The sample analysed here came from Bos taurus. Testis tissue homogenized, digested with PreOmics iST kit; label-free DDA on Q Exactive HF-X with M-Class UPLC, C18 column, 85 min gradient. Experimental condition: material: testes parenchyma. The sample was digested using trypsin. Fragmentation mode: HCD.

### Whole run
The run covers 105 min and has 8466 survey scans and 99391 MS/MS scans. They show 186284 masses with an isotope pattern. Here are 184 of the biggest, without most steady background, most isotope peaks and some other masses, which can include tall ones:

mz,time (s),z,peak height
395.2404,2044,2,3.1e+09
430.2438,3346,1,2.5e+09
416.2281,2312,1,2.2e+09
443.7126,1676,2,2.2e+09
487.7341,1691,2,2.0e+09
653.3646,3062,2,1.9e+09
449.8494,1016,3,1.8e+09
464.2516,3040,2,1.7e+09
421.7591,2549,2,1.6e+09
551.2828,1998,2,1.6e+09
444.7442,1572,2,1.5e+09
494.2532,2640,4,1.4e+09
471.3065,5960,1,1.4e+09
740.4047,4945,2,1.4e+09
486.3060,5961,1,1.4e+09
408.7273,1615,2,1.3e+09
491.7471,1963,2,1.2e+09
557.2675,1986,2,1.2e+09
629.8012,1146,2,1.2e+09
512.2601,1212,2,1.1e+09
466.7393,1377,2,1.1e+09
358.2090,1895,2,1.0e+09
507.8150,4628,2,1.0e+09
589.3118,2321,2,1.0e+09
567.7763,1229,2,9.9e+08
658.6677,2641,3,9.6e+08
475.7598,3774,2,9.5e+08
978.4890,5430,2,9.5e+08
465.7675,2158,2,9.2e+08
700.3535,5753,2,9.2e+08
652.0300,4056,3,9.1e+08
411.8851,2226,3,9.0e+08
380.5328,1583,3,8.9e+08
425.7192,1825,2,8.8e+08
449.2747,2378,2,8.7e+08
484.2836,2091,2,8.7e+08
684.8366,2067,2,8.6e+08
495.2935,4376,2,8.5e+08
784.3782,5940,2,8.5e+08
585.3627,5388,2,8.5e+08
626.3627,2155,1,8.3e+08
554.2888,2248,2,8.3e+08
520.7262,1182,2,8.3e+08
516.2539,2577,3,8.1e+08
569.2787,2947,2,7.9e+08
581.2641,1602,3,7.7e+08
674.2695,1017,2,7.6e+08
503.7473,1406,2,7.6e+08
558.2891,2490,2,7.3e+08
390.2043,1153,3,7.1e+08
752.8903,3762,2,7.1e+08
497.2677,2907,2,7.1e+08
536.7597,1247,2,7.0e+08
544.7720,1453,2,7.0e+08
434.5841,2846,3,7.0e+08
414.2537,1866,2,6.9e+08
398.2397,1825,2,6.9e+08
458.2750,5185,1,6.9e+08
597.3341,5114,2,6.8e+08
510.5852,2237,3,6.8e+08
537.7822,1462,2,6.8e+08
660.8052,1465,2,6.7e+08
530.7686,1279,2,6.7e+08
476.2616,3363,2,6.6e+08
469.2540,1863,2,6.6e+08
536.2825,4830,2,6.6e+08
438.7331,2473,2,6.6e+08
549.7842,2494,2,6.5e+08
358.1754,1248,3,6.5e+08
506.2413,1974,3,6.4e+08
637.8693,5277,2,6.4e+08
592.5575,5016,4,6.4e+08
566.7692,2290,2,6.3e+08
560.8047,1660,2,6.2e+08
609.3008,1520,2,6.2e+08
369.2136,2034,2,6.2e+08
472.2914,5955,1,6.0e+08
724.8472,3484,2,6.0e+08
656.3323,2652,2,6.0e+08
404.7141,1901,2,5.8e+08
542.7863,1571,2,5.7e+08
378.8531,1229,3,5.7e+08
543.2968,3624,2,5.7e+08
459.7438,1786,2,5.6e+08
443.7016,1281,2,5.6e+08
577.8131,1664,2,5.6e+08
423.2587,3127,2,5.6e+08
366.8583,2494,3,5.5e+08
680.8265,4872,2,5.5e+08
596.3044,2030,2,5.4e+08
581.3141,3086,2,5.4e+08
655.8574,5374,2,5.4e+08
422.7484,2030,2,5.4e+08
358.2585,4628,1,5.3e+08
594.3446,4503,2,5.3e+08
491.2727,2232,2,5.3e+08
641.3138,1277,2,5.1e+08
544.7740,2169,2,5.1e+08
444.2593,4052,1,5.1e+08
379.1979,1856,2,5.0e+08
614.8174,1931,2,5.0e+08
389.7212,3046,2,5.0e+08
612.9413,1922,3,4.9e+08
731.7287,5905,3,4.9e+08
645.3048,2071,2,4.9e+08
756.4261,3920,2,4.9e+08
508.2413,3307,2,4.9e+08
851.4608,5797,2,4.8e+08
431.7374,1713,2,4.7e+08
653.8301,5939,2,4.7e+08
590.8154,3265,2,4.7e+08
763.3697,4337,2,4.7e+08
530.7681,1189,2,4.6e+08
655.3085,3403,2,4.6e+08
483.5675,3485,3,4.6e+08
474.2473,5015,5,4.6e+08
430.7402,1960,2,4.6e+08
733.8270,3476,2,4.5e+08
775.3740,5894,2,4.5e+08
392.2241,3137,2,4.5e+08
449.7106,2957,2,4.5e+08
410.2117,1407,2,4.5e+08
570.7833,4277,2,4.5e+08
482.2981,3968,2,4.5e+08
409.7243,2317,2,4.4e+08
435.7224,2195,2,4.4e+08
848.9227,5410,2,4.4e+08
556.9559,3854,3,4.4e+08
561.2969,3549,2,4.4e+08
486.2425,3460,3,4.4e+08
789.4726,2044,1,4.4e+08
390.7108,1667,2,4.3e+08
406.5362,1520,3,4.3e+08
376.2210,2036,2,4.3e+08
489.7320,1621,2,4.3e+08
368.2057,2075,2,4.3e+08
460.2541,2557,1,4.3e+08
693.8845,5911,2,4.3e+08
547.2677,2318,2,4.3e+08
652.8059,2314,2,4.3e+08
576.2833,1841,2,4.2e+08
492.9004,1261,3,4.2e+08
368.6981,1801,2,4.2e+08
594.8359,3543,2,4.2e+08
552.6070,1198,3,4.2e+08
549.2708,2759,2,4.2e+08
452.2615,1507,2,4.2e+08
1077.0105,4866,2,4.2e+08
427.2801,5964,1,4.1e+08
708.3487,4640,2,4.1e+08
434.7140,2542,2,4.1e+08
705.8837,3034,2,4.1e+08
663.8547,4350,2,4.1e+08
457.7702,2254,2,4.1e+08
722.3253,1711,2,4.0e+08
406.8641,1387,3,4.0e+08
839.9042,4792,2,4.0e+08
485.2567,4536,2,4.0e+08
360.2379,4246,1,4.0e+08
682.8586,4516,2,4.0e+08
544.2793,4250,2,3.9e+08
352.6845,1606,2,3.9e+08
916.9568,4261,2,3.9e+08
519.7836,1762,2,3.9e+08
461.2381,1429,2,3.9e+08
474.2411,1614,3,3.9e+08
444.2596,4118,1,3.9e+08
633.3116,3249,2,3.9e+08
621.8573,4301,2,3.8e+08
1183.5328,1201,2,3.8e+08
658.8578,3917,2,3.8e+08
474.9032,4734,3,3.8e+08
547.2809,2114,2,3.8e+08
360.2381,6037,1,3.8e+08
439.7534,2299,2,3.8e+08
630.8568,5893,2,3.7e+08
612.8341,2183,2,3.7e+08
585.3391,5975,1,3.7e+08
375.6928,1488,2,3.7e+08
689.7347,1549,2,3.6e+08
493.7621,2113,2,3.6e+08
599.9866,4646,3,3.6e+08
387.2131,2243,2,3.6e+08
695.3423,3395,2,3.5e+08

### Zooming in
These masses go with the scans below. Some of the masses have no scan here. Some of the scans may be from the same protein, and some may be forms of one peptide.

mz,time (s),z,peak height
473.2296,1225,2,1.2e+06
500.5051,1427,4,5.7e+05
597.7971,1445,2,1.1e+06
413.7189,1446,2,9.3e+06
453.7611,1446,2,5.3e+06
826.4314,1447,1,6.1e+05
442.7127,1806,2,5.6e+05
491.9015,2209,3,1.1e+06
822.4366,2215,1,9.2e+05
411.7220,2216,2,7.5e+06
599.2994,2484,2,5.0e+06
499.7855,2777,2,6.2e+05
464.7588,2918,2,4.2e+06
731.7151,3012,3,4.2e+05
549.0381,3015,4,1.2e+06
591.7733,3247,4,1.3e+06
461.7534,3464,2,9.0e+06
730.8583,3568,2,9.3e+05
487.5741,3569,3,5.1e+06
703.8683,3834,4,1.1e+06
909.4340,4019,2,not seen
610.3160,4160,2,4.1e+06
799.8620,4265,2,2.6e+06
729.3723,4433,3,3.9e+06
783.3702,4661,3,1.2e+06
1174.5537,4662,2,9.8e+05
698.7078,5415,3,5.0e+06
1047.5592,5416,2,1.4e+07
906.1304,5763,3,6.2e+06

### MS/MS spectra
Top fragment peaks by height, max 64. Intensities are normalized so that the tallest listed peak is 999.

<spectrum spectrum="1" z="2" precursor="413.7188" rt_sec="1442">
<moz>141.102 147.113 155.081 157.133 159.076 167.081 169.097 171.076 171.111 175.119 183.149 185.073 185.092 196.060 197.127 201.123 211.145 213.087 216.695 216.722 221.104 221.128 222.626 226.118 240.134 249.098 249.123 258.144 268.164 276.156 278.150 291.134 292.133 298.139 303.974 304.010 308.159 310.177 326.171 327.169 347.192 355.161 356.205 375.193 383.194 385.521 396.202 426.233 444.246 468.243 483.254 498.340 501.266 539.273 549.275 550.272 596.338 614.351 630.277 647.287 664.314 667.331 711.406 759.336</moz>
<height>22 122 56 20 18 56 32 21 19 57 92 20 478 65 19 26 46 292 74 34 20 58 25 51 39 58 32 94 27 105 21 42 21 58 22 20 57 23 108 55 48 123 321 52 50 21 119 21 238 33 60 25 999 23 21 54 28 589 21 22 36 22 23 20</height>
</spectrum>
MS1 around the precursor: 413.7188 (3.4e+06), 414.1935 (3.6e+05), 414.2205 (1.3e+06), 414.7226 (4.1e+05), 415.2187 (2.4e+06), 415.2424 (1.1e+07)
What each peak is: 147.113 (y1); 276.156 (y2); 347.192 (y3); 444.246 (y4); 222.626 (y4++); 501.266 (y5); 614.351 (y6); 711.406 (y7); 356.205 (y7++); 213.087 (b2); 326.171 (b3); 383.194 (b4); 258.144 (y2-H2O); 426.233 (y4-H2O); 483.254 (y5-H2O); 596.338 (y6-H2O); 308.159 (b3-H2O); 185.092 (a2); 141.102 (int. PA-CO); 155.081 (int. GP); 169.097 (int. PA); 171.111 (int. LG); 183.149 (int. PL-CO); 211.145 (int. PL); 226.118 (int. GPA); 268.164 (int. PLG); 298.139 (int. PAE); 355.161 (int. GPAE)
Peptide candidates:
1) DPLGPAEK	very high, 99%
Source protein: Olfactomedin-like protein 3 (OLFML3, Q0VCP3)

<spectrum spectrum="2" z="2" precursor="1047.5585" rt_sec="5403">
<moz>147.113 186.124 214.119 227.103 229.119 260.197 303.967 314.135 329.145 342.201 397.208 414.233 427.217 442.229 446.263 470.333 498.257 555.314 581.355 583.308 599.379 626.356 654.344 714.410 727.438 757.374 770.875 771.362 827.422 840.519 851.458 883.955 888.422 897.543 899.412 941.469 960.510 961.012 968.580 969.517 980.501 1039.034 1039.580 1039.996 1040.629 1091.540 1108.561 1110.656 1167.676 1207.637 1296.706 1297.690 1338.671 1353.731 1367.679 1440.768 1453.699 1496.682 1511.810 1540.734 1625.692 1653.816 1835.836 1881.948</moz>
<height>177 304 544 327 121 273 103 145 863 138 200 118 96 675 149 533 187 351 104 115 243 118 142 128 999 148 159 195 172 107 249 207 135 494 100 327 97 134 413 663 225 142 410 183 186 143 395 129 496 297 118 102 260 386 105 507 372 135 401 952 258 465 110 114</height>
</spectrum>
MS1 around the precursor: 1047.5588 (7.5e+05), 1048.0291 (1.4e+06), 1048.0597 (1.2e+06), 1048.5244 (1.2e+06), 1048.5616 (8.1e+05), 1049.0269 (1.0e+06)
What each peak is: 147.113 (y1); 446.263 (y4); 727.438 (y7); 840.519 (y8); 897.543 (y9); 968.580 (y10); 1110.656 (y12); 1167.676 (y13); 1296.706 (y14); 1353.731 (y15); 1440.768 (y16); 1511.810 (y17); 969.517 (y21++); 583.308 (b6); 654.344 (b7); 1367.679 (b16); 960.510 (y21-H2O++); 961.012 (y21-NH3++); 626.356 (a7); 1039.034 (precursor-NH3++); 314.135 (int. PES); 342.201 (int. LDL); 397.208 (int. PALD); 427.217 (int. PESL); 498.257 (int. PESLA)
Peptide candidates:
1) GVPESLASGEGAAAGLPALDLAK	very high, 98%
Source protein: Putative hydrolase DDAH2 (DDAH2, Q3SX44)
Probable co-eluting peptide: NVDLLSDMVQEHDEPILK [z=2] - 214.119 (b2); 260.197 (y2); 329.145 (b3); 442.229 (b4); 470.333 (y4); 555.314 (b5); 599.379 (y5); 757.374 (b7); 980.501 (y8); 1108.561 (y9); 1207.637 (y10); 1338.671 (y11); 1453.699 (y12); 1540.734 (y13); 1653.816 (y14)

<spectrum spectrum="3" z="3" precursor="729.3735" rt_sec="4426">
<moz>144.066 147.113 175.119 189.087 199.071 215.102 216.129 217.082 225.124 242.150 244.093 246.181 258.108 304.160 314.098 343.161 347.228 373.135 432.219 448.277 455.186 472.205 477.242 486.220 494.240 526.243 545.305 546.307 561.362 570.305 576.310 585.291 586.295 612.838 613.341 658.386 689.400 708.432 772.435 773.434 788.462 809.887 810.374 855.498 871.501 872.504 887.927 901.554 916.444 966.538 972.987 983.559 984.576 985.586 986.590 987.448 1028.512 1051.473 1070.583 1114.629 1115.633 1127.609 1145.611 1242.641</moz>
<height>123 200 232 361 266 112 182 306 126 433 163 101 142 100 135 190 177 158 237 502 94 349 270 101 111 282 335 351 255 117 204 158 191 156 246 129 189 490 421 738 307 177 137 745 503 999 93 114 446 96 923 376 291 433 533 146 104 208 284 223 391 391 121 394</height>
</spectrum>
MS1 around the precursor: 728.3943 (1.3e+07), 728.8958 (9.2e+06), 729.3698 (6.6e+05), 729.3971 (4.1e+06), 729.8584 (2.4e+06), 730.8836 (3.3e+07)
What each peak is: 175.119 (y1); 809.887 (y13++); 887.927 (y15++); 916.444 (y16++); 972.987 (y17++); 242.150 (b2); 225.124 (b2-NH3)
Peptide candidates:
1) IQLGGVSEQTEDLQRELDR	high, 90%
Source protein: Basement membrane-specific heparan sulfate proteoglycan core protein (LAMA1, F1MEG3)
Probable co-eluting peptide: DTNGSQFFITTVK [z=2] - 147.113 (y1); 217.082 (b2); 246.181 (y2); 347.228 (y3); 448.277 (y4); 561.362 (y5); 708.432 (y6); 855.498 (y7); 983.559 (y8); 1070.583 (y9); 1127.609 (y10)

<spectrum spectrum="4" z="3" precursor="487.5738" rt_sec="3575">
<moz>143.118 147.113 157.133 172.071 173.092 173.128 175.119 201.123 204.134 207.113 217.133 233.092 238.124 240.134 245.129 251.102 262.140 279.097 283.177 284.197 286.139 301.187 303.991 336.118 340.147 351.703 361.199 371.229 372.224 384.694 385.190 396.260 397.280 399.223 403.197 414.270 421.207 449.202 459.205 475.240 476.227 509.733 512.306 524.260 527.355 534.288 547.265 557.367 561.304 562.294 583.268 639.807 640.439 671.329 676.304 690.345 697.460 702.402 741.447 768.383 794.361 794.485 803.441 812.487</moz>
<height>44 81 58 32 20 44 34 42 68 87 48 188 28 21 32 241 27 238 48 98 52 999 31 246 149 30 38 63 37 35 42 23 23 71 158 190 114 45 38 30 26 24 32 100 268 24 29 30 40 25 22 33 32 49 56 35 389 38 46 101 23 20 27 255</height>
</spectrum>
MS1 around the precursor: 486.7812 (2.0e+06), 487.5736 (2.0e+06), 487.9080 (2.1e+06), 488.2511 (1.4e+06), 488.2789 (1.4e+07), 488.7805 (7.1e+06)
What each peak is: 175.119 (y1); 361.199 (y2); 524.260 (y3); 671.329 (y4); 768.383 (y5); 384.694 (y5++); 475.240 (b4-H2O); 476.227 (b4-NH3); 238.124 (b4-H2O++); 547.265 (b5-NH3); 676.304 (b6-NH3)
Peptide candidates:
1) QQVHAEPFYWR	high, 90%
Source protein: Basement membrane-specific heparan sulfate proteoglycan core protein (LAMA1, F1MEG3)

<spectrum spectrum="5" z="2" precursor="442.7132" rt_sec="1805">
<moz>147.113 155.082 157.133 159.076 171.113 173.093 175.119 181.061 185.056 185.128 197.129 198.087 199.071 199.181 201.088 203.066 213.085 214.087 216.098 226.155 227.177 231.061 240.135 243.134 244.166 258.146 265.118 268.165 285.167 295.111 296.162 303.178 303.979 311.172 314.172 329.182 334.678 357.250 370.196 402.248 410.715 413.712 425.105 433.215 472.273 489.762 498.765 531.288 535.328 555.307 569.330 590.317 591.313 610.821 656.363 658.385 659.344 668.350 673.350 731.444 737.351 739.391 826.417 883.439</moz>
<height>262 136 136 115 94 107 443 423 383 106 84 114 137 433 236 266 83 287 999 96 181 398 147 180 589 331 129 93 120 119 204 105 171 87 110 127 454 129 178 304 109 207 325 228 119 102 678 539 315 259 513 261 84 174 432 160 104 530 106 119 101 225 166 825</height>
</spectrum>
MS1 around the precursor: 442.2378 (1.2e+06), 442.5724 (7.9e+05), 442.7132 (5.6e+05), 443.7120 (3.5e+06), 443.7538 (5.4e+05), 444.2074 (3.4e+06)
What each peak is: 147.113 (y1); 590.317 (y5); 737.351 (y6); 295.111 (b2); 673.350 (y6-CH4SO); 410.715 (precursor-CH4SO++)
Peptide candidates:
1) FM[Oxidation]LESNK	high, 90%
Source protein: RNA-binding protein 8A (RBM8A, F6QBF9)
Probable co-eluting peptide: SQLLGSAHEVQR [z=3] - 175.119 (y1); 216.098 (b2); 303.178 (y2); 329.182 (b3); 402.248 (y3); 531.288 (y4); 668.350 (y5); 826.417 (y7); 883.439 (y8)

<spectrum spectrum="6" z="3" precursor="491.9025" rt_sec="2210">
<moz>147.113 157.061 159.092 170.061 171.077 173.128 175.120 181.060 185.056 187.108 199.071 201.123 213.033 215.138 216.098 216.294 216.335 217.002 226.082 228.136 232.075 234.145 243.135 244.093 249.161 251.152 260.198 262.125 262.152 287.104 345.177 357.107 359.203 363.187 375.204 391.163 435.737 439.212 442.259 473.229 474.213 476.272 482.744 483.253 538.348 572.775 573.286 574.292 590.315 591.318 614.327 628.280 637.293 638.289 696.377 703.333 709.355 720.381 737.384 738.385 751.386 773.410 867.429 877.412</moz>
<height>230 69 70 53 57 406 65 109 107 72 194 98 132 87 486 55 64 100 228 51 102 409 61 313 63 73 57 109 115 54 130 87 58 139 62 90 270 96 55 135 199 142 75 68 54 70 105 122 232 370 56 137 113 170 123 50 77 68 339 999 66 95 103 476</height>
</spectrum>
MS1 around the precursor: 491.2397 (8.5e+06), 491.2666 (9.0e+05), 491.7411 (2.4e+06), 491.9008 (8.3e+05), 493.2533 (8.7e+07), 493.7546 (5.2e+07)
What each peak is: 147.113 (y1); 572.775 (y9++); 637.293 (y10++); 201.123 (b2); 628.280 (y10-H2O++); 173.128 (a2)
Peptide candidates:
1) SLELEEHETQMK	high, 90%
Source protein: General transcription factor 3C polypeptide 6 (GTF3C6, A0AAA9S5P6)
Probable co-eluting peptide: NEFNLESK [z=2] - 234.145 (y2); 244.093 (b2); 363.187 (y3); 391.163 (b3); 476.272 (y4); 590.315 (y5); 737.384 (y6)

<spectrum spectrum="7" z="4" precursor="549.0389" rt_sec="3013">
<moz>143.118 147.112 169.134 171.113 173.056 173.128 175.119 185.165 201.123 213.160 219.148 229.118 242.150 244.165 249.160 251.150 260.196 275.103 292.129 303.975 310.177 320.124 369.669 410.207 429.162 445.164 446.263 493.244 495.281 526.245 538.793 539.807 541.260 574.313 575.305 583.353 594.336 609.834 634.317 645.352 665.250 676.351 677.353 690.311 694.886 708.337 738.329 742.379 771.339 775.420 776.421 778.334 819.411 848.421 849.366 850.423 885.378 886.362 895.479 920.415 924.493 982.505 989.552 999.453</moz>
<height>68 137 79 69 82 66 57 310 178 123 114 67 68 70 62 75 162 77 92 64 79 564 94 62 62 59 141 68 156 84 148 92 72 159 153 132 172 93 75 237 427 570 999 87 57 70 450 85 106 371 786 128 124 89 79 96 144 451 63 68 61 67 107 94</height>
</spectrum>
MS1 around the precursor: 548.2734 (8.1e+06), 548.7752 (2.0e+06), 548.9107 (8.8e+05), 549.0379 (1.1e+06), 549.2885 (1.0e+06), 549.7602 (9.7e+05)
What each peak is: 147.112 (y1); 244.165 (y2); 583.353 (y5); 989.552 (y9); 495.281 (y9++); 538.793 (y10++); 574.313 (y11++); 609.834 (y12++); 645.352 (y13++); 694.886 (y14++); 690.311 (b7-H2O)
Peptide candidates:
1) TSDIFGSPVAAASPTAHPNKPK	high, 90%
Source protein: Jupiter microtubule associated homolog 2 (JPT2, A0A3Q1N1K0)
Probable co-eluting peptide: DGFVTEGELK [z=2] - 173.056 (b2); 260.196 (y2); 320.124 (b3); 446.263 (y4); 575.305 (y5); 676.351 (y6); 775.420 (y7)

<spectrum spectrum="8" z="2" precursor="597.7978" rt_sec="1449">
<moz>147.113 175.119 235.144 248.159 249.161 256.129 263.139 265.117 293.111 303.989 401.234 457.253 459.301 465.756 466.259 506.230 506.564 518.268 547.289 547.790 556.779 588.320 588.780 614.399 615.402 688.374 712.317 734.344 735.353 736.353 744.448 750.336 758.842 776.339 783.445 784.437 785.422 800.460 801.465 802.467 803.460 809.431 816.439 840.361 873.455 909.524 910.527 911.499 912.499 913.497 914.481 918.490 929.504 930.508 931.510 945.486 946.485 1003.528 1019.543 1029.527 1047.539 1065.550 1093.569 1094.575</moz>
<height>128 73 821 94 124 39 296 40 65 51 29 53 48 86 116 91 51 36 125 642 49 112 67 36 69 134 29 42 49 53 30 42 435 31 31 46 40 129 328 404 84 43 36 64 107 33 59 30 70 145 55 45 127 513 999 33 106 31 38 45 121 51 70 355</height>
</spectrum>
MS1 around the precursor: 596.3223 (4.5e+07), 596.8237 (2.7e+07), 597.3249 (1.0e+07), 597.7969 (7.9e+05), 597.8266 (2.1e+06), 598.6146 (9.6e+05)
What each peak is: 175.119 (y1); 518.268 (y4); 688.374 (y6); 816.439 (y7); 873.455 (y8)
Peptide candidates:
1) ASYGQGLQQSR	high, 90%
Source protein: Basement membrane-specific heparan sulfate proteoglycan core protein (LAMA1, F1MEG3)

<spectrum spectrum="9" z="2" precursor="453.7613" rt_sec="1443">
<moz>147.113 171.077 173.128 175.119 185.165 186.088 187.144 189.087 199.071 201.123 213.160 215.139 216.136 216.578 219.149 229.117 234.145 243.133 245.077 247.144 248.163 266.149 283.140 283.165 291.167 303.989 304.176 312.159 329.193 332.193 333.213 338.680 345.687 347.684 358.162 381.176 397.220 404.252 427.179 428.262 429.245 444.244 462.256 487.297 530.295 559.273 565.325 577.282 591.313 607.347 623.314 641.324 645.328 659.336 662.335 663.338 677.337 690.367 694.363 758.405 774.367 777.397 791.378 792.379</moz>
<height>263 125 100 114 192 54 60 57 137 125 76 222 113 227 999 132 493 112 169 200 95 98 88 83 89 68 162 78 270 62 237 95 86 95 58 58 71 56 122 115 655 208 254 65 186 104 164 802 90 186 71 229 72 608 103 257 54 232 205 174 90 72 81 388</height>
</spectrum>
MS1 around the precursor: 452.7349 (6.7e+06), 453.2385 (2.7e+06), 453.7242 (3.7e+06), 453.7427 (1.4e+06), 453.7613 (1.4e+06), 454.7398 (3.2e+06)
What each peak is: 175.119 (y1); 329.193 (y3); 428.262 (y4); 565.325 (y5); 283.165 (y5++); 694.363 (y6); 347.684 (y6++); 397.220 (y7++); 213.160 (b2); 677.337 (y6-NH3); 338.680 (y6-H2O++); 185.165 (a2)
Peptide candidates:
1) LVEHVPGR	high, 90%
Source protein: Basement membrane-specific heparan sulfate proteoglycan core protein (LAMA1, F1MEG3)
Probable co-eluting peptide: FVETPGQK [z=2] - 147.113 (y1); 247.144 (b2); 332.193 (y3); 429.245 (y4); 530.295 (y5); 659.336 (y6); 758.405 (y7)

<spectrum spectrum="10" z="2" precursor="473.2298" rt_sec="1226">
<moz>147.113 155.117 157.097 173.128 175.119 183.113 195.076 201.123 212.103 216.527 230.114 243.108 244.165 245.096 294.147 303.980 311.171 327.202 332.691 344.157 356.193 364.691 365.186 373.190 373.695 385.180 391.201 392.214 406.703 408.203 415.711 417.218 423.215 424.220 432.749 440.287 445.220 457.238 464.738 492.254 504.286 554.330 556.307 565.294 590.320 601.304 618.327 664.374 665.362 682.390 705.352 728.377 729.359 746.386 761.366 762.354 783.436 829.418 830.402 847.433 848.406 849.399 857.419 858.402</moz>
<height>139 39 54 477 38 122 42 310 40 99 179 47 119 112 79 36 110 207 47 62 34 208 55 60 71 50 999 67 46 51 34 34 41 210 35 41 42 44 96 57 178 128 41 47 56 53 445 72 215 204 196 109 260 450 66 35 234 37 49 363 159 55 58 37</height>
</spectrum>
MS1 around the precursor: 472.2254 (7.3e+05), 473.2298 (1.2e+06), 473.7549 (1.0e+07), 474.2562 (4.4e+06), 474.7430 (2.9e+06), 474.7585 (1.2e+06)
What each peak is: 147.113 (y1); 244.165 (y2); 761.366 (y7); 848.406 (y8); 830.402 (y8-H2O); 157.097 (a2)
Peptide candidates:
1) PSSDDLSPK	low, 50%
Source protein: Basement membrane-specific heparan sulfate proteoglycan core protein (LAMA1, F1MEG3), if the peptide is right

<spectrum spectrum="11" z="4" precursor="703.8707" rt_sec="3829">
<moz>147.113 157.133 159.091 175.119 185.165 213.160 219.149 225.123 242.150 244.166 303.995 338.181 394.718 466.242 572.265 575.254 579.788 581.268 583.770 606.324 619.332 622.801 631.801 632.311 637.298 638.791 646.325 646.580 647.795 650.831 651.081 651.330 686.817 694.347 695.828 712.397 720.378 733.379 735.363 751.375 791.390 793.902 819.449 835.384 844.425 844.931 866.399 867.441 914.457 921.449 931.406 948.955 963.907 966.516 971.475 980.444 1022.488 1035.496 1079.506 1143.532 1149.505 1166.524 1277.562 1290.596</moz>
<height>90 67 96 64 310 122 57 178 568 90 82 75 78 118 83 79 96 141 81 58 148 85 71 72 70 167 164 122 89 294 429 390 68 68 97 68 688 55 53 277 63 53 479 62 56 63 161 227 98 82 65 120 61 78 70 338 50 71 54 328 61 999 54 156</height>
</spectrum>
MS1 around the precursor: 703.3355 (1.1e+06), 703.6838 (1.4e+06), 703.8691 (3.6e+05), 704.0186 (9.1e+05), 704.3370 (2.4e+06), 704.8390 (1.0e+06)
What each peak is: 147.113 (y1); 244.166 (y2); 579.788 (y11++); 637.298 (y12++); 793.902 (y15++); 844.425 (y16++); 867.441 (y24+++); 650.831 (y24++++); 213.160 (b2); 185.165 (a2); 651.081 (y24++++ iso1); 651.330 (y24++++ iso2); 844.931 (y16++ iso1)
Peptide candidates:
1) LVPLEHGEIHTSLIN[Deamidated]GRPSSDDLSPK	moderate, 65%
Source protein: Basement membrane-specific heparan sulfate proteoglycan core protein (LAMA1, F1MEG3), if the peptide is right

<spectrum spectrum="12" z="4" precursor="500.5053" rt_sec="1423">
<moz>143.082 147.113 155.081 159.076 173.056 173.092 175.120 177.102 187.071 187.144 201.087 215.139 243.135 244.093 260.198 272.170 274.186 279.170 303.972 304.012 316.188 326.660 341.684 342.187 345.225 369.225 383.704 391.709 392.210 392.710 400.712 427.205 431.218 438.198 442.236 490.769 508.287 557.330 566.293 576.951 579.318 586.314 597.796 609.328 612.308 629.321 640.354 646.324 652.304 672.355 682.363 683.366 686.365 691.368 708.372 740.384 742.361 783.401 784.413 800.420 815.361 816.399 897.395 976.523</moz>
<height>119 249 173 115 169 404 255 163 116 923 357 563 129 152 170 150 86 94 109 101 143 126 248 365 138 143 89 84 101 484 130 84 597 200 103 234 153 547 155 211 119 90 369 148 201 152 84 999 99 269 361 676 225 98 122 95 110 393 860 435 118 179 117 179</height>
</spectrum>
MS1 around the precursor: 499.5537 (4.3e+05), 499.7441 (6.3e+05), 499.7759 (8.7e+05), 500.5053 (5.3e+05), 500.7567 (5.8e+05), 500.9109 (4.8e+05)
What each peak is: 175.120 (y1); 272.170 (y2); 369.225 (y3); 640.354 (y6); 597.796 (y11++); 646.324 (y12++); 431.218 (y12+++); 816.399 (y16++); 576.951 (y17+++); 143.082 (b2); 579.318 (b7); 708.372 (b8); 244.093 (int. GGE); 438.198 (int. PPGGE); 652.304 (int. PGDRPE)
Peptide candidates:
1) AAKPPGGEPGDRPEEAAPPR	very high, 99%
Source protein: Jupiter microtubule associated homolog 2 (JPT2, A0A3Q1N1K0)

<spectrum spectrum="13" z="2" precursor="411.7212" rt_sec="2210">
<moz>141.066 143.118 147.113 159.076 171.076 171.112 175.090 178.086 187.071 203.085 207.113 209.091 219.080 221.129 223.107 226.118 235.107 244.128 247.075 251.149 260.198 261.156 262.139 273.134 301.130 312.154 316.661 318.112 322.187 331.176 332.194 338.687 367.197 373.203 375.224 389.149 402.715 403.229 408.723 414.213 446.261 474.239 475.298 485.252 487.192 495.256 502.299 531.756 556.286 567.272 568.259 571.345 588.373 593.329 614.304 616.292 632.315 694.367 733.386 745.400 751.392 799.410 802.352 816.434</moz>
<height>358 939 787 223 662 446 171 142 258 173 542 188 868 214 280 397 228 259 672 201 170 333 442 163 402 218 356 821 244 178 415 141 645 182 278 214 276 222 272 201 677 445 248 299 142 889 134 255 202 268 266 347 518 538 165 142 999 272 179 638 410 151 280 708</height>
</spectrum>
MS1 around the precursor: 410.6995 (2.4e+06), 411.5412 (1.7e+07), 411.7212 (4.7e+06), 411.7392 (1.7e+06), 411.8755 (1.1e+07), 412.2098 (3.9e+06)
What each peak is: 147.113 (y1); 262.139 (y2); 375.224 (y3); 446.261 (y4); 593.329 (y5); 694.367 (y6); 751.392 (y7); 244.128 (y2-H2O); 338.687 (y6-H2O++); 733.386 (y7-H2O); 367.197 (y7-H2O++); 402.715 (precursor-H2O++)
Peptide candidates:
1) AGTFALDK	very high, 99%
Source protein: Basement membrane-specific heparan sulfate proteoglycan core protein (LAMA1, F1MEG3)
Probable co-eluting peptide: VADMALHYANK [z=3] - 171.112 (b2); 261.156 (y2); 332.194 (y3); 495.256 (y4); 632.315 (y5); 745.400 (y6); 816.434 (y7)

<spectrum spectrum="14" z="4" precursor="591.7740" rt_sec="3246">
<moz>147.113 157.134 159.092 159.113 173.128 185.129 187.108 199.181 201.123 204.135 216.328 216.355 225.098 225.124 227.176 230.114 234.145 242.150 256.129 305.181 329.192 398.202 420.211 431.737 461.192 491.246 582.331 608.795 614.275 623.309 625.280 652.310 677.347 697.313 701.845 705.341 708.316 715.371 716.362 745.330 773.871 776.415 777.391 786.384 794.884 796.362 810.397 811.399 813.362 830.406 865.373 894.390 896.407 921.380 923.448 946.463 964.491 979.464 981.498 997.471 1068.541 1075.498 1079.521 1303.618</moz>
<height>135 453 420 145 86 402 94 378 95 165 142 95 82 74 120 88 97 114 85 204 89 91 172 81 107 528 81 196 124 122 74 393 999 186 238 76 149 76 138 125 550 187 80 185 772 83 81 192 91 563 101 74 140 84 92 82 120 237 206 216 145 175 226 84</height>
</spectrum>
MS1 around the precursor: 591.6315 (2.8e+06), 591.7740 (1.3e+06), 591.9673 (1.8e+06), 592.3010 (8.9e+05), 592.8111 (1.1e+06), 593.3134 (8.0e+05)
What each peak is: 147.113 (y1); 204.135 (y2); 705.341 (y7); 865.373 (y8); 614.275 (y11++); 708.316 (y19+++); 242.150 (b2); 187.108 (y2-NH3); 796.362 (y14-NH3++); 225.124 (b2-NH3); 608.795 (b11-H2O++)
Peptide candidates:
1) LQNGDLDHMIPQHC[Carbamidomethyl]SGELDGK	high, 90%
Source protein: Metal cation symporter ZIP14 (SLC39A14, A5D7L5)
Probable co-eluting peptide: LAWVSHDSTVSVADASK [z=3] - 185.129 (b2); 234.145 (y2); 305.181 (y3); 420.211 (y4); 491.246 (y5); 677.347 (y7); 776.415 (y8); 964.491 (y10); 997.471 (b9); 1079.521 (y11); 1303.618 (y13)

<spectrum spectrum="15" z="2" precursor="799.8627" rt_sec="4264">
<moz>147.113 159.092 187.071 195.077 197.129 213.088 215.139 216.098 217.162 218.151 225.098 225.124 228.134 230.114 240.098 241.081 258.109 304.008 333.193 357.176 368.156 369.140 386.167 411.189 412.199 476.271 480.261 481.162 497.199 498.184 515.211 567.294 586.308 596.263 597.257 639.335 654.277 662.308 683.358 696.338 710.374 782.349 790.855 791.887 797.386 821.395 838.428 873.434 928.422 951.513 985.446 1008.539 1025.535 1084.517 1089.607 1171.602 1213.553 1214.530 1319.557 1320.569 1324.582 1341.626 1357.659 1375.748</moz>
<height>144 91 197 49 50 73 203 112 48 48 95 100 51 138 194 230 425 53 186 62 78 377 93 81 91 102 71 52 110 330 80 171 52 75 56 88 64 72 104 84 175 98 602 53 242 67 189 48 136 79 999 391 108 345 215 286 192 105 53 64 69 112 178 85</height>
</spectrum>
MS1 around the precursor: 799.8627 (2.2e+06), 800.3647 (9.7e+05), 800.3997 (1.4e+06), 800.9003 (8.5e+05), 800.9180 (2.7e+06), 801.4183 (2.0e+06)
What each peak is: 147.113 (y1); 333.193 (y2); 480.261 (y3); 567.294 (y4); 696.338 (y5); 797.386 (y6); 928.422 (y7); 985.446 (y8); 1084.517 (y9); 1213.553 (y10); 1341.626 (y11); 258.109 (b2); 386.167 (b3); 515.211 (b4); 1324.582 (y11-NH3); 662.308 (y11-H2O++); 240.098 (b2-H2O); 241.081 (b2-NH3); 368.156 (b3-H2O); 369.140 (b3-NH3); 497.199 (b4-H2O); 498.184 (b4-NH3); 596.263 (b5-H2O); 597.257 (b5-NH3); 654.277 (b6-NH3); 230.114 (a2); 790.855 (precursor-H2O++); 357.176 (int. QEV); 159.092 (W immonium)
Peptide candidates:
1) QEQEVGMTESFWK	very high, 99%
Source protein: Basement membrane-specific heparan sulfate proteoglycan core protein (LAMA1, F1MEG3)
Probable co-eluting peptide: ELGEYGLQAYTEVK [z=2] - 476.271 (y4); 639.335 (y5); 710.374 (y6); 838.428 (y7); 951.513 (y8); 1008.539 (y9); 1171.602 (y10); 1357.659 (y12)

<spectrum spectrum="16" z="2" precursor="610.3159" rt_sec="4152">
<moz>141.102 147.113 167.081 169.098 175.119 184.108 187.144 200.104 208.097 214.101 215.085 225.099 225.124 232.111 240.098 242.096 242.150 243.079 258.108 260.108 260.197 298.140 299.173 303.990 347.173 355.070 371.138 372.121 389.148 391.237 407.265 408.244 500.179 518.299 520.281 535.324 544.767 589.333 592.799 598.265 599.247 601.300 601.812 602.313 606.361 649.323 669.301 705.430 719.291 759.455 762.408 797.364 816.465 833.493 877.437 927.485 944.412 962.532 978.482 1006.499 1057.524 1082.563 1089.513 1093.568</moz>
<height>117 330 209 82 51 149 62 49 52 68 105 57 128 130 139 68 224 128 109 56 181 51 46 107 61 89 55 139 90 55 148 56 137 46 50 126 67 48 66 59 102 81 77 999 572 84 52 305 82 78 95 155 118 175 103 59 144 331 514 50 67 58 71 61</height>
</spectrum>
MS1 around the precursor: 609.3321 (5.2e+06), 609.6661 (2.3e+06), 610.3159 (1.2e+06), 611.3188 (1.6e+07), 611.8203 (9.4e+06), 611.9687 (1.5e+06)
What each peak is: 147.113 (y1); 260.197 (y2); 391.237 (y3); 520.281 (y4); 649.323 (y5); 762.408 (y6); 877.437 (y7); 978.482 (y8); 242.150 (b2); 1089.513 (y9-NH3); 544.767 (y9-H2O++); 225.124 (b2-NH3)
Peptide candidates:
1) LQTDIEEMIK	very high, 99%
Source protein: Basement membrane-specific heparan sulfate proteoglycan core protein (LAMA1, F1MEG3)

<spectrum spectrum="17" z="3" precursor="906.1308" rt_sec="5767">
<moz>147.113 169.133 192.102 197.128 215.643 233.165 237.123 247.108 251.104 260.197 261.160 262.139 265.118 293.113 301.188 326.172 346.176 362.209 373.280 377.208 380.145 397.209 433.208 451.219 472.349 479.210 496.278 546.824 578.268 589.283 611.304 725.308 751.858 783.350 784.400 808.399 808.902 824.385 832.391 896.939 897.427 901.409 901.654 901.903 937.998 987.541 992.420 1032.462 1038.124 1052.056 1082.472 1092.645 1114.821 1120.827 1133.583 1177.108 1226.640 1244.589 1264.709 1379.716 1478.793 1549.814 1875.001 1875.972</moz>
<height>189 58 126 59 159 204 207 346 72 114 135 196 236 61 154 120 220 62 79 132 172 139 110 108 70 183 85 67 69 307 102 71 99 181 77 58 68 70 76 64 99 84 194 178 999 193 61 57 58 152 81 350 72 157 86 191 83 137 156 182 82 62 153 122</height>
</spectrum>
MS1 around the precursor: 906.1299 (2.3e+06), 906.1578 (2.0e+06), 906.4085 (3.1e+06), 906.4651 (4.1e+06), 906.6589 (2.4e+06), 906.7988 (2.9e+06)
What each peak is: 147.113 (y1); 260.197 (y2); 373.280 (y3); 472.349 (y4); 1092.645 (y10); 546.824 (y10++); 1264.709 (y12); 1379.716 (y13); 1478.793 (y14); 1549.814 (y15); 1875.001 (y18); 937.998 (y18++); 987.541 (y19++); 1052.056 (y20++); 1133.583 (y21++); 1177.108 (y22++); 1226.640 (y23++); 265.118 (b2); 451.219 (b4); 247.108 (b2-H2O); 346.176 (b3-H2O); 433.208 (b4-H2O); 725.308 (b6-H2O); 824.385 (b7-H2O); 237.123 (a2); 169.133 (int. VP-CO); 197.128 (int. VP); 251.104 (int. SY); 293.113 (int. YE); 326.172 (int. EVP); 380.145 (int. SYE); 397.209 (int. PVEA); 479.210 (int. VSYE); 496.278 (int. PVEAV); 611.304 (int. PVEAVD)
Peptide candidates:
1) YTVSYEVPVEAVDGDPLSHADVIIK	very high, 99%
Source protein: Basement membrane-specific heparan sulfate proteoglycan core protein (LAMA1, F1MEG3)

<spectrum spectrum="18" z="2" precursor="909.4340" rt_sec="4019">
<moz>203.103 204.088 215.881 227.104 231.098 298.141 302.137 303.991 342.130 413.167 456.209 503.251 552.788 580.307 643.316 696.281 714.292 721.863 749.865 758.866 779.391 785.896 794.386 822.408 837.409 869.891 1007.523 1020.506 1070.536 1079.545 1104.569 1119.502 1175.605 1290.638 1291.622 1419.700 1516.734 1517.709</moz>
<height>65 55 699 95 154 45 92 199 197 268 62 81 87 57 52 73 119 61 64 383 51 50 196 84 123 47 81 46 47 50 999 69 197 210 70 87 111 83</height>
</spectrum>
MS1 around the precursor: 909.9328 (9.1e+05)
What each peak is: 580.307 (y4); 837.409 (y6); 1007.523 (y8); 1104.569 (y9); 552.788 (y9++); 1175.605 (y10); 1290.638 (y11); 1419.700 (y12); 1516.734 (y13); 758.866 (y13++); 794.386 (y14++); 231.098 (b2); 302.137 (b3); 714.292 (b7); 749.865 (y13-H2O++); 696.281 (b7-H2O); 203.103 (a2); 227.104 (int. PE); 298.141 (int. EAP); 342.130 (int. PED); 413.167 (int. APED)
Peptide candidates:
1) TEAPEDAPGIQELYER	very high, 99%
Source protein: Cytosolic iron-sulfur assembly component 3 (CIAO3, A4FV58)

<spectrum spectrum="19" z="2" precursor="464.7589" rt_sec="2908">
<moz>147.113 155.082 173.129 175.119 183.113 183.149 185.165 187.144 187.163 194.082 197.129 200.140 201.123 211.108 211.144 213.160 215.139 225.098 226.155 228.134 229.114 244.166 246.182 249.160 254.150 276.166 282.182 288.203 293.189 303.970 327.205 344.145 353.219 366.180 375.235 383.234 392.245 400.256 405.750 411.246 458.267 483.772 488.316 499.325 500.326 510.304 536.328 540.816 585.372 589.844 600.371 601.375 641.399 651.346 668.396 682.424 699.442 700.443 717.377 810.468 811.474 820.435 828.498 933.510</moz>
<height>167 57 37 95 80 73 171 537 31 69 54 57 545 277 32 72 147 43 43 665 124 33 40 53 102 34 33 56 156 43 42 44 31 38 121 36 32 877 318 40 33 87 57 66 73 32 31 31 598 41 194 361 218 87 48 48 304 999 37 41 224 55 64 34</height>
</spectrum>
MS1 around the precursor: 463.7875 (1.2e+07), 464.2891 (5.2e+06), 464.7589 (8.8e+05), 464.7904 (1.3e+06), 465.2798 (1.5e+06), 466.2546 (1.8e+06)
What each peak is: 175.119 (y1); 276.166 (y2); 375.235 (y3); 488.316 (y4); 585.372 (y5); 293.189 (y5++); 344.145 (b3); 211.108 (b2-H2O); 201.123 (a2)
Peptide candidates:
1) DLDPIVTR	very high, 99%
Source protein: Basement membrane-specific heparan sulfate proteoglycan core protein (LAMA1, F1MEG3)
Probable co-eluting peptide: VQVTVPGVK [z=2] - 147.113 (y1); 228.134 (b2); 246.182 (y2); 327.205 (b3); 400.256 (y4); 499.325 (y5); 600.371 (y6); 699.442 (y7)

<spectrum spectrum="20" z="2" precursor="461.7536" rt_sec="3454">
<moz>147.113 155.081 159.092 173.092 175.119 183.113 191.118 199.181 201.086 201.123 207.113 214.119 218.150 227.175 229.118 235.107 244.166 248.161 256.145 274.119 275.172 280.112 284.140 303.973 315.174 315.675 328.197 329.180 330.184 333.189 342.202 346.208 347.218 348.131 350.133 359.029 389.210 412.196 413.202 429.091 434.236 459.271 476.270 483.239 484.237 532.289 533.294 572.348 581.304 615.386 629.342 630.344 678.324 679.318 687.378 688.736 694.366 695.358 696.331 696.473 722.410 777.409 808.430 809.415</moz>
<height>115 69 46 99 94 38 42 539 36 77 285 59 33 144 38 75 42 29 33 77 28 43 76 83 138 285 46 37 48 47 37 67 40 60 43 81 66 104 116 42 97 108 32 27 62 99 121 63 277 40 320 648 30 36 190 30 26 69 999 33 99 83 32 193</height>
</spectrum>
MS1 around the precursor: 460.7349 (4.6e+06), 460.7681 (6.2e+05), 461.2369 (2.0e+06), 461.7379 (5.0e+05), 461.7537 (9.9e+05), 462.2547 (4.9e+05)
What each peak is: 175.119 (y1); 333.189 (y3); 434.236 (y4); 581.304 (y5); 696.331 (y6); 809.415 (y7); 227.175 (b2); 342.202 (b3); 315.174 (y3-H2O); 678.324 (y6-H2O); 199.181 (a2)
Peptide candidates:
1) LLDFTSAR	very high, 99%
Source protein: Basement membrane-specific heparan sulfate proteoglycan core protein (LAMA1, F1MEG3)

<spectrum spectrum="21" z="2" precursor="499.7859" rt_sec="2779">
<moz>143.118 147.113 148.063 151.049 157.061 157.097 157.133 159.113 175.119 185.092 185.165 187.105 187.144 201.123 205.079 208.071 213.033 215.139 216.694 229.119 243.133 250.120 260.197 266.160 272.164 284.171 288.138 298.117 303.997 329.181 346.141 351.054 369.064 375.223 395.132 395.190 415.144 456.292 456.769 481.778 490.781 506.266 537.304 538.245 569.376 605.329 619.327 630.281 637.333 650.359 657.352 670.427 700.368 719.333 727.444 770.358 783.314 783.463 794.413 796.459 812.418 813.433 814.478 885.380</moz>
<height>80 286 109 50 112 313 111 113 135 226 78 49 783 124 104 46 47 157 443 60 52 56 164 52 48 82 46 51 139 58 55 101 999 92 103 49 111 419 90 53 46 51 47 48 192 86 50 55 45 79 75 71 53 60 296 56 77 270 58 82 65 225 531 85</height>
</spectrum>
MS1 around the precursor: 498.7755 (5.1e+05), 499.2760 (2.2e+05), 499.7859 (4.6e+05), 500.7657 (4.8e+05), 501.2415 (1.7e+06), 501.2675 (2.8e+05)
What each peak is: 175.119 (y1); 456.292 (y4); 569.376 (y5); 670.427 (y6); 727.444 (y7); 814.478 (y8); 185.092 (b2); 796.459 (y8-H2O); 157.097 (a2); 490.781 (precursor-H2O++)
Peptide candidates:
1) SPSGTLPALR	very high, 99%
Source protein: Metaxin-1 (MTX1, Q2TBS1)

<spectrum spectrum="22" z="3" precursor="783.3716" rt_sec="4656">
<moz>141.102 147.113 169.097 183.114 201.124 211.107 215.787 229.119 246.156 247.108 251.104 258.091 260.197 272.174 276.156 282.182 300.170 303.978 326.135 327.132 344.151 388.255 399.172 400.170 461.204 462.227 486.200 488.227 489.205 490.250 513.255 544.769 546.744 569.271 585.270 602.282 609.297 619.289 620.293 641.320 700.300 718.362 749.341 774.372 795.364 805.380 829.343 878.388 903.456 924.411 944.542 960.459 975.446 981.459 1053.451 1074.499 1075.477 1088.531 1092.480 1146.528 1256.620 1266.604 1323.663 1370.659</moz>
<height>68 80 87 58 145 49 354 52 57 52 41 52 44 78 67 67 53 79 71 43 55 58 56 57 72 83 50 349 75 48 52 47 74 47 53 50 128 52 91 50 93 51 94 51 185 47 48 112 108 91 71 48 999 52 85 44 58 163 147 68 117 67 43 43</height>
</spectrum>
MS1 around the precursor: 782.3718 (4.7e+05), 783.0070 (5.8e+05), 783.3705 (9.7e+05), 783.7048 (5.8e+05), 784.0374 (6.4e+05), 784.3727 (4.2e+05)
What each peak is: 147.113 (y1); 276.156 (y2); 490.250 (y4); 619.289 (y5); 718.362 (y6); 878.388 (y7); 975.446 (y8); 488.227 (y8++); 1088.531 (y9); 544.769 (y9++); 1256.620 (y11); 1370.659 (y12); 229.119 (b2); 620.293 (b5); 749.341 (b6); 1092.480 (b9); 211.107 (b2-H2O); 326.135 (b3-H2O); 602.282 (b5-H2O); 201.124 (a2); 141.102 (int. PA-CO); 169.097 (int. PA); 258.091 (int. PC[Carbamidomethyl]); 282.182 (int. PAL); 486.200 (int. PC[Carbamidomethyl]VE); 585.270 (int. PC[Carbamidomethyl]VEV); 700.300 (int. PC[Carbamidomethyl]VEVD)
Peptide candidates:
1) EVDYLETQNPALPC[Carbamidomethyl]VEVDEK	very high, 99%
Source protein: Olfactomedin-like protein 3 (OLFML3, Q0VCP3)

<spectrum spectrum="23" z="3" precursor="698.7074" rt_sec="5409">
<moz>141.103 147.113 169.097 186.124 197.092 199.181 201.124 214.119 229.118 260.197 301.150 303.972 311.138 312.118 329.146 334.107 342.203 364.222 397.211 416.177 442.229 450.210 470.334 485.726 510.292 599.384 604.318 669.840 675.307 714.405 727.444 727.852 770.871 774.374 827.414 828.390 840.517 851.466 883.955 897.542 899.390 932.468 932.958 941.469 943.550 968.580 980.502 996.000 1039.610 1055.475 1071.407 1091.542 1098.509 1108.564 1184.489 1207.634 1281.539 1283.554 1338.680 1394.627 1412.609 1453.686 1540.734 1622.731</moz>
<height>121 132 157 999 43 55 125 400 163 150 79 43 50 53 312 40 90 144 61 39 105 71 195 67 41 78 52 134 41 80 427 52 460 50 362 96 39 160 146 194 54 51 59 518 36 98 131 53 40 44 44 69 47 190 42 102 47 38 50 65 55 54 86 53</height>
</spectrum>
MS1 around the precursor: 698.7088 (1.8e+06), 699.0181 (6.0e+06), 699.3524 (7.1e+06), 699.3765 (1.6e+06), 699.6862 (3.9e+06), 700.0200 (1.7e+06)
Same neutral mass as scan 2, in a different charge state and at about the same time. Recurring here: scan 2's y1, y8, y9 and y10.
What each peak is: 147.113 (y1); 364.222 (y7++); 840.517 (y8); 897.542 (y9); 968.580 (y10); 1039.610 (y11); 201.124 (y2-NH3)
Peptide candidates:
1) GVPESLASGEGAAAGLPALDLAK	high, 90%
Source protein: Putative hydrolase DDAH2 (DDAH2, Q3SX44)
Probable co-eluting peptide: NVDLLSDMVQEHDEPILK [z=3] - 214.119 (b2); 260.197 (y2); 329.146 (b3); 442.229 (b4); 470.334 (y4); 714.405 (y6); 851.466 (y7); 980.502 (y8); 1108.564 (y9); 1207.634 (y10); 1338.680 (y11); 1540.734 (y13)

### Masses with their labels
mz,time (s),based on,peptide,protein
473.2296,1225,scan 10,PSSDDLSPK (uncertain),"LAMA1, if the peptide is right"
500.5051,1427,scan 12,AAKPPGGEPGDRPEEAAPPR,JPT2
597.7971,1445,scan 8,ASYGQGLQQSR,LAMA1
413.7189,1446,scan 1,DPLGPAEK,OLFML3
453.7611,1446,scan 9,LVEHVPGR,LAMA1
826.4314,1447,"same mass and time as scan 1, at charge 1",DPLGPAEK,OLFML3
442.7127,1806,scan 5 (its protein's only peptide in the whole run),FM[Oxidation]LESNK,RBM8A (rests on one peptide)
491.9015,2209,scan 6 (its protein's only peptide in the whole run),SLELEEHETQMK,GTF3C6 (rests on one peptide)
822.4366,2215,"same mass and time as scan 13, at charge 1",AGTFALDK,LAMA1
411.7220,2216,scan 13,AGTFALDK,LAMA1
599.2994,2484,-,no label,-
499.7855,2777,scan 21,SPSGTLPALR,MTX1
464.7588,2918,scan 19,DLDPIVTR,LAMA1
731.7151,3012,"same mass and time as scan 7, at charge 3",TSDIFGSPVAAASPTAHPNKPK,JPT2
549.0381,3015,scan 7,TSDIFGSPVAAASPTAHPNKPK,JPT2
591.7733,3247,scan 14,LQNGDLDHMIPQHC[Carbamidomethyl]SGELDGK,SLC39A14
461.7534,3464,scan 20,LLDFTSAR,LAMA1
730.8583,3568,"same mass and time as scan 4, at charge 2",QQVHAEPFYWR,LAMA1
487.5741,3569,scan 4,QQVHAEPFYWR,LAMA1
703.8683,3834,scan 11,LVPLEHGEIHTSLIN[Deamidated]GRPSSDDLSPK (uncertain),"LAMA1, if the peptide is right"
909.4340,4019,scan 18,TEAPEDAPGIQELYER,CIAO3
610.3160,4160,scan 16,LQTDIEEMIK,LAMA1
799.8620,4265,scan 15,QEQEVGMTESFWK,LAMA1
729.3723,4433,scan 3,IQLGGVSEQTEDLQRELDR,LAMA1
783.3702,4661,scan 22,EVDYLETQNPALPC[Carbamidomethyl]VEVDEK,OLFML3
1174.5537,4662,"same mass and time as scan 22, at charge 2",EVDYLETQNPALPC[Carbamidomethyl]VEVDEK,OLFML3
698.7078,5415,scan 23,GVPESLASGEGAAAGLPALDLAK,DDAH2
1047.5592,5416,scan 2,GVPESLASGEGAAAGLPALDLAK,DDAH2
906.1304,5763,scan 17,YTVSYEVPVEAVDGDPLSHADVIIK,LAMA1

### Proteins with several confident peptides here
- Scans 1 and 22: 2 peptides of Olfactomedin-like protein 3 (OLFML3, Q0VCP3). These scans cover residues 93-112 and 161-168 of its 406 residues.
- Scans 3, 4, 8, 9, 13, 15, 16, 17, 19 and 20: 10 peptides of Basement membrane-specific heparan sulfate proteoglycan core protein (LAMA1, F1MEG3). These scans cover residues 56-63, 219-226, 252-259, 593-617, 1137-1144, 1213-1223, 1286-1298, 1327-1337, 1620-1638 and 1667-1676 of its 3089 residues. Scans 10 and 11 may belong here too.
- Scans 7 and 12: 2 peptides of Jupiter microtubule associated homolog 2 (JPT2, A0A3Q1N1K0). These scans cover residues 16-35 and 88-109 of its 208 residues.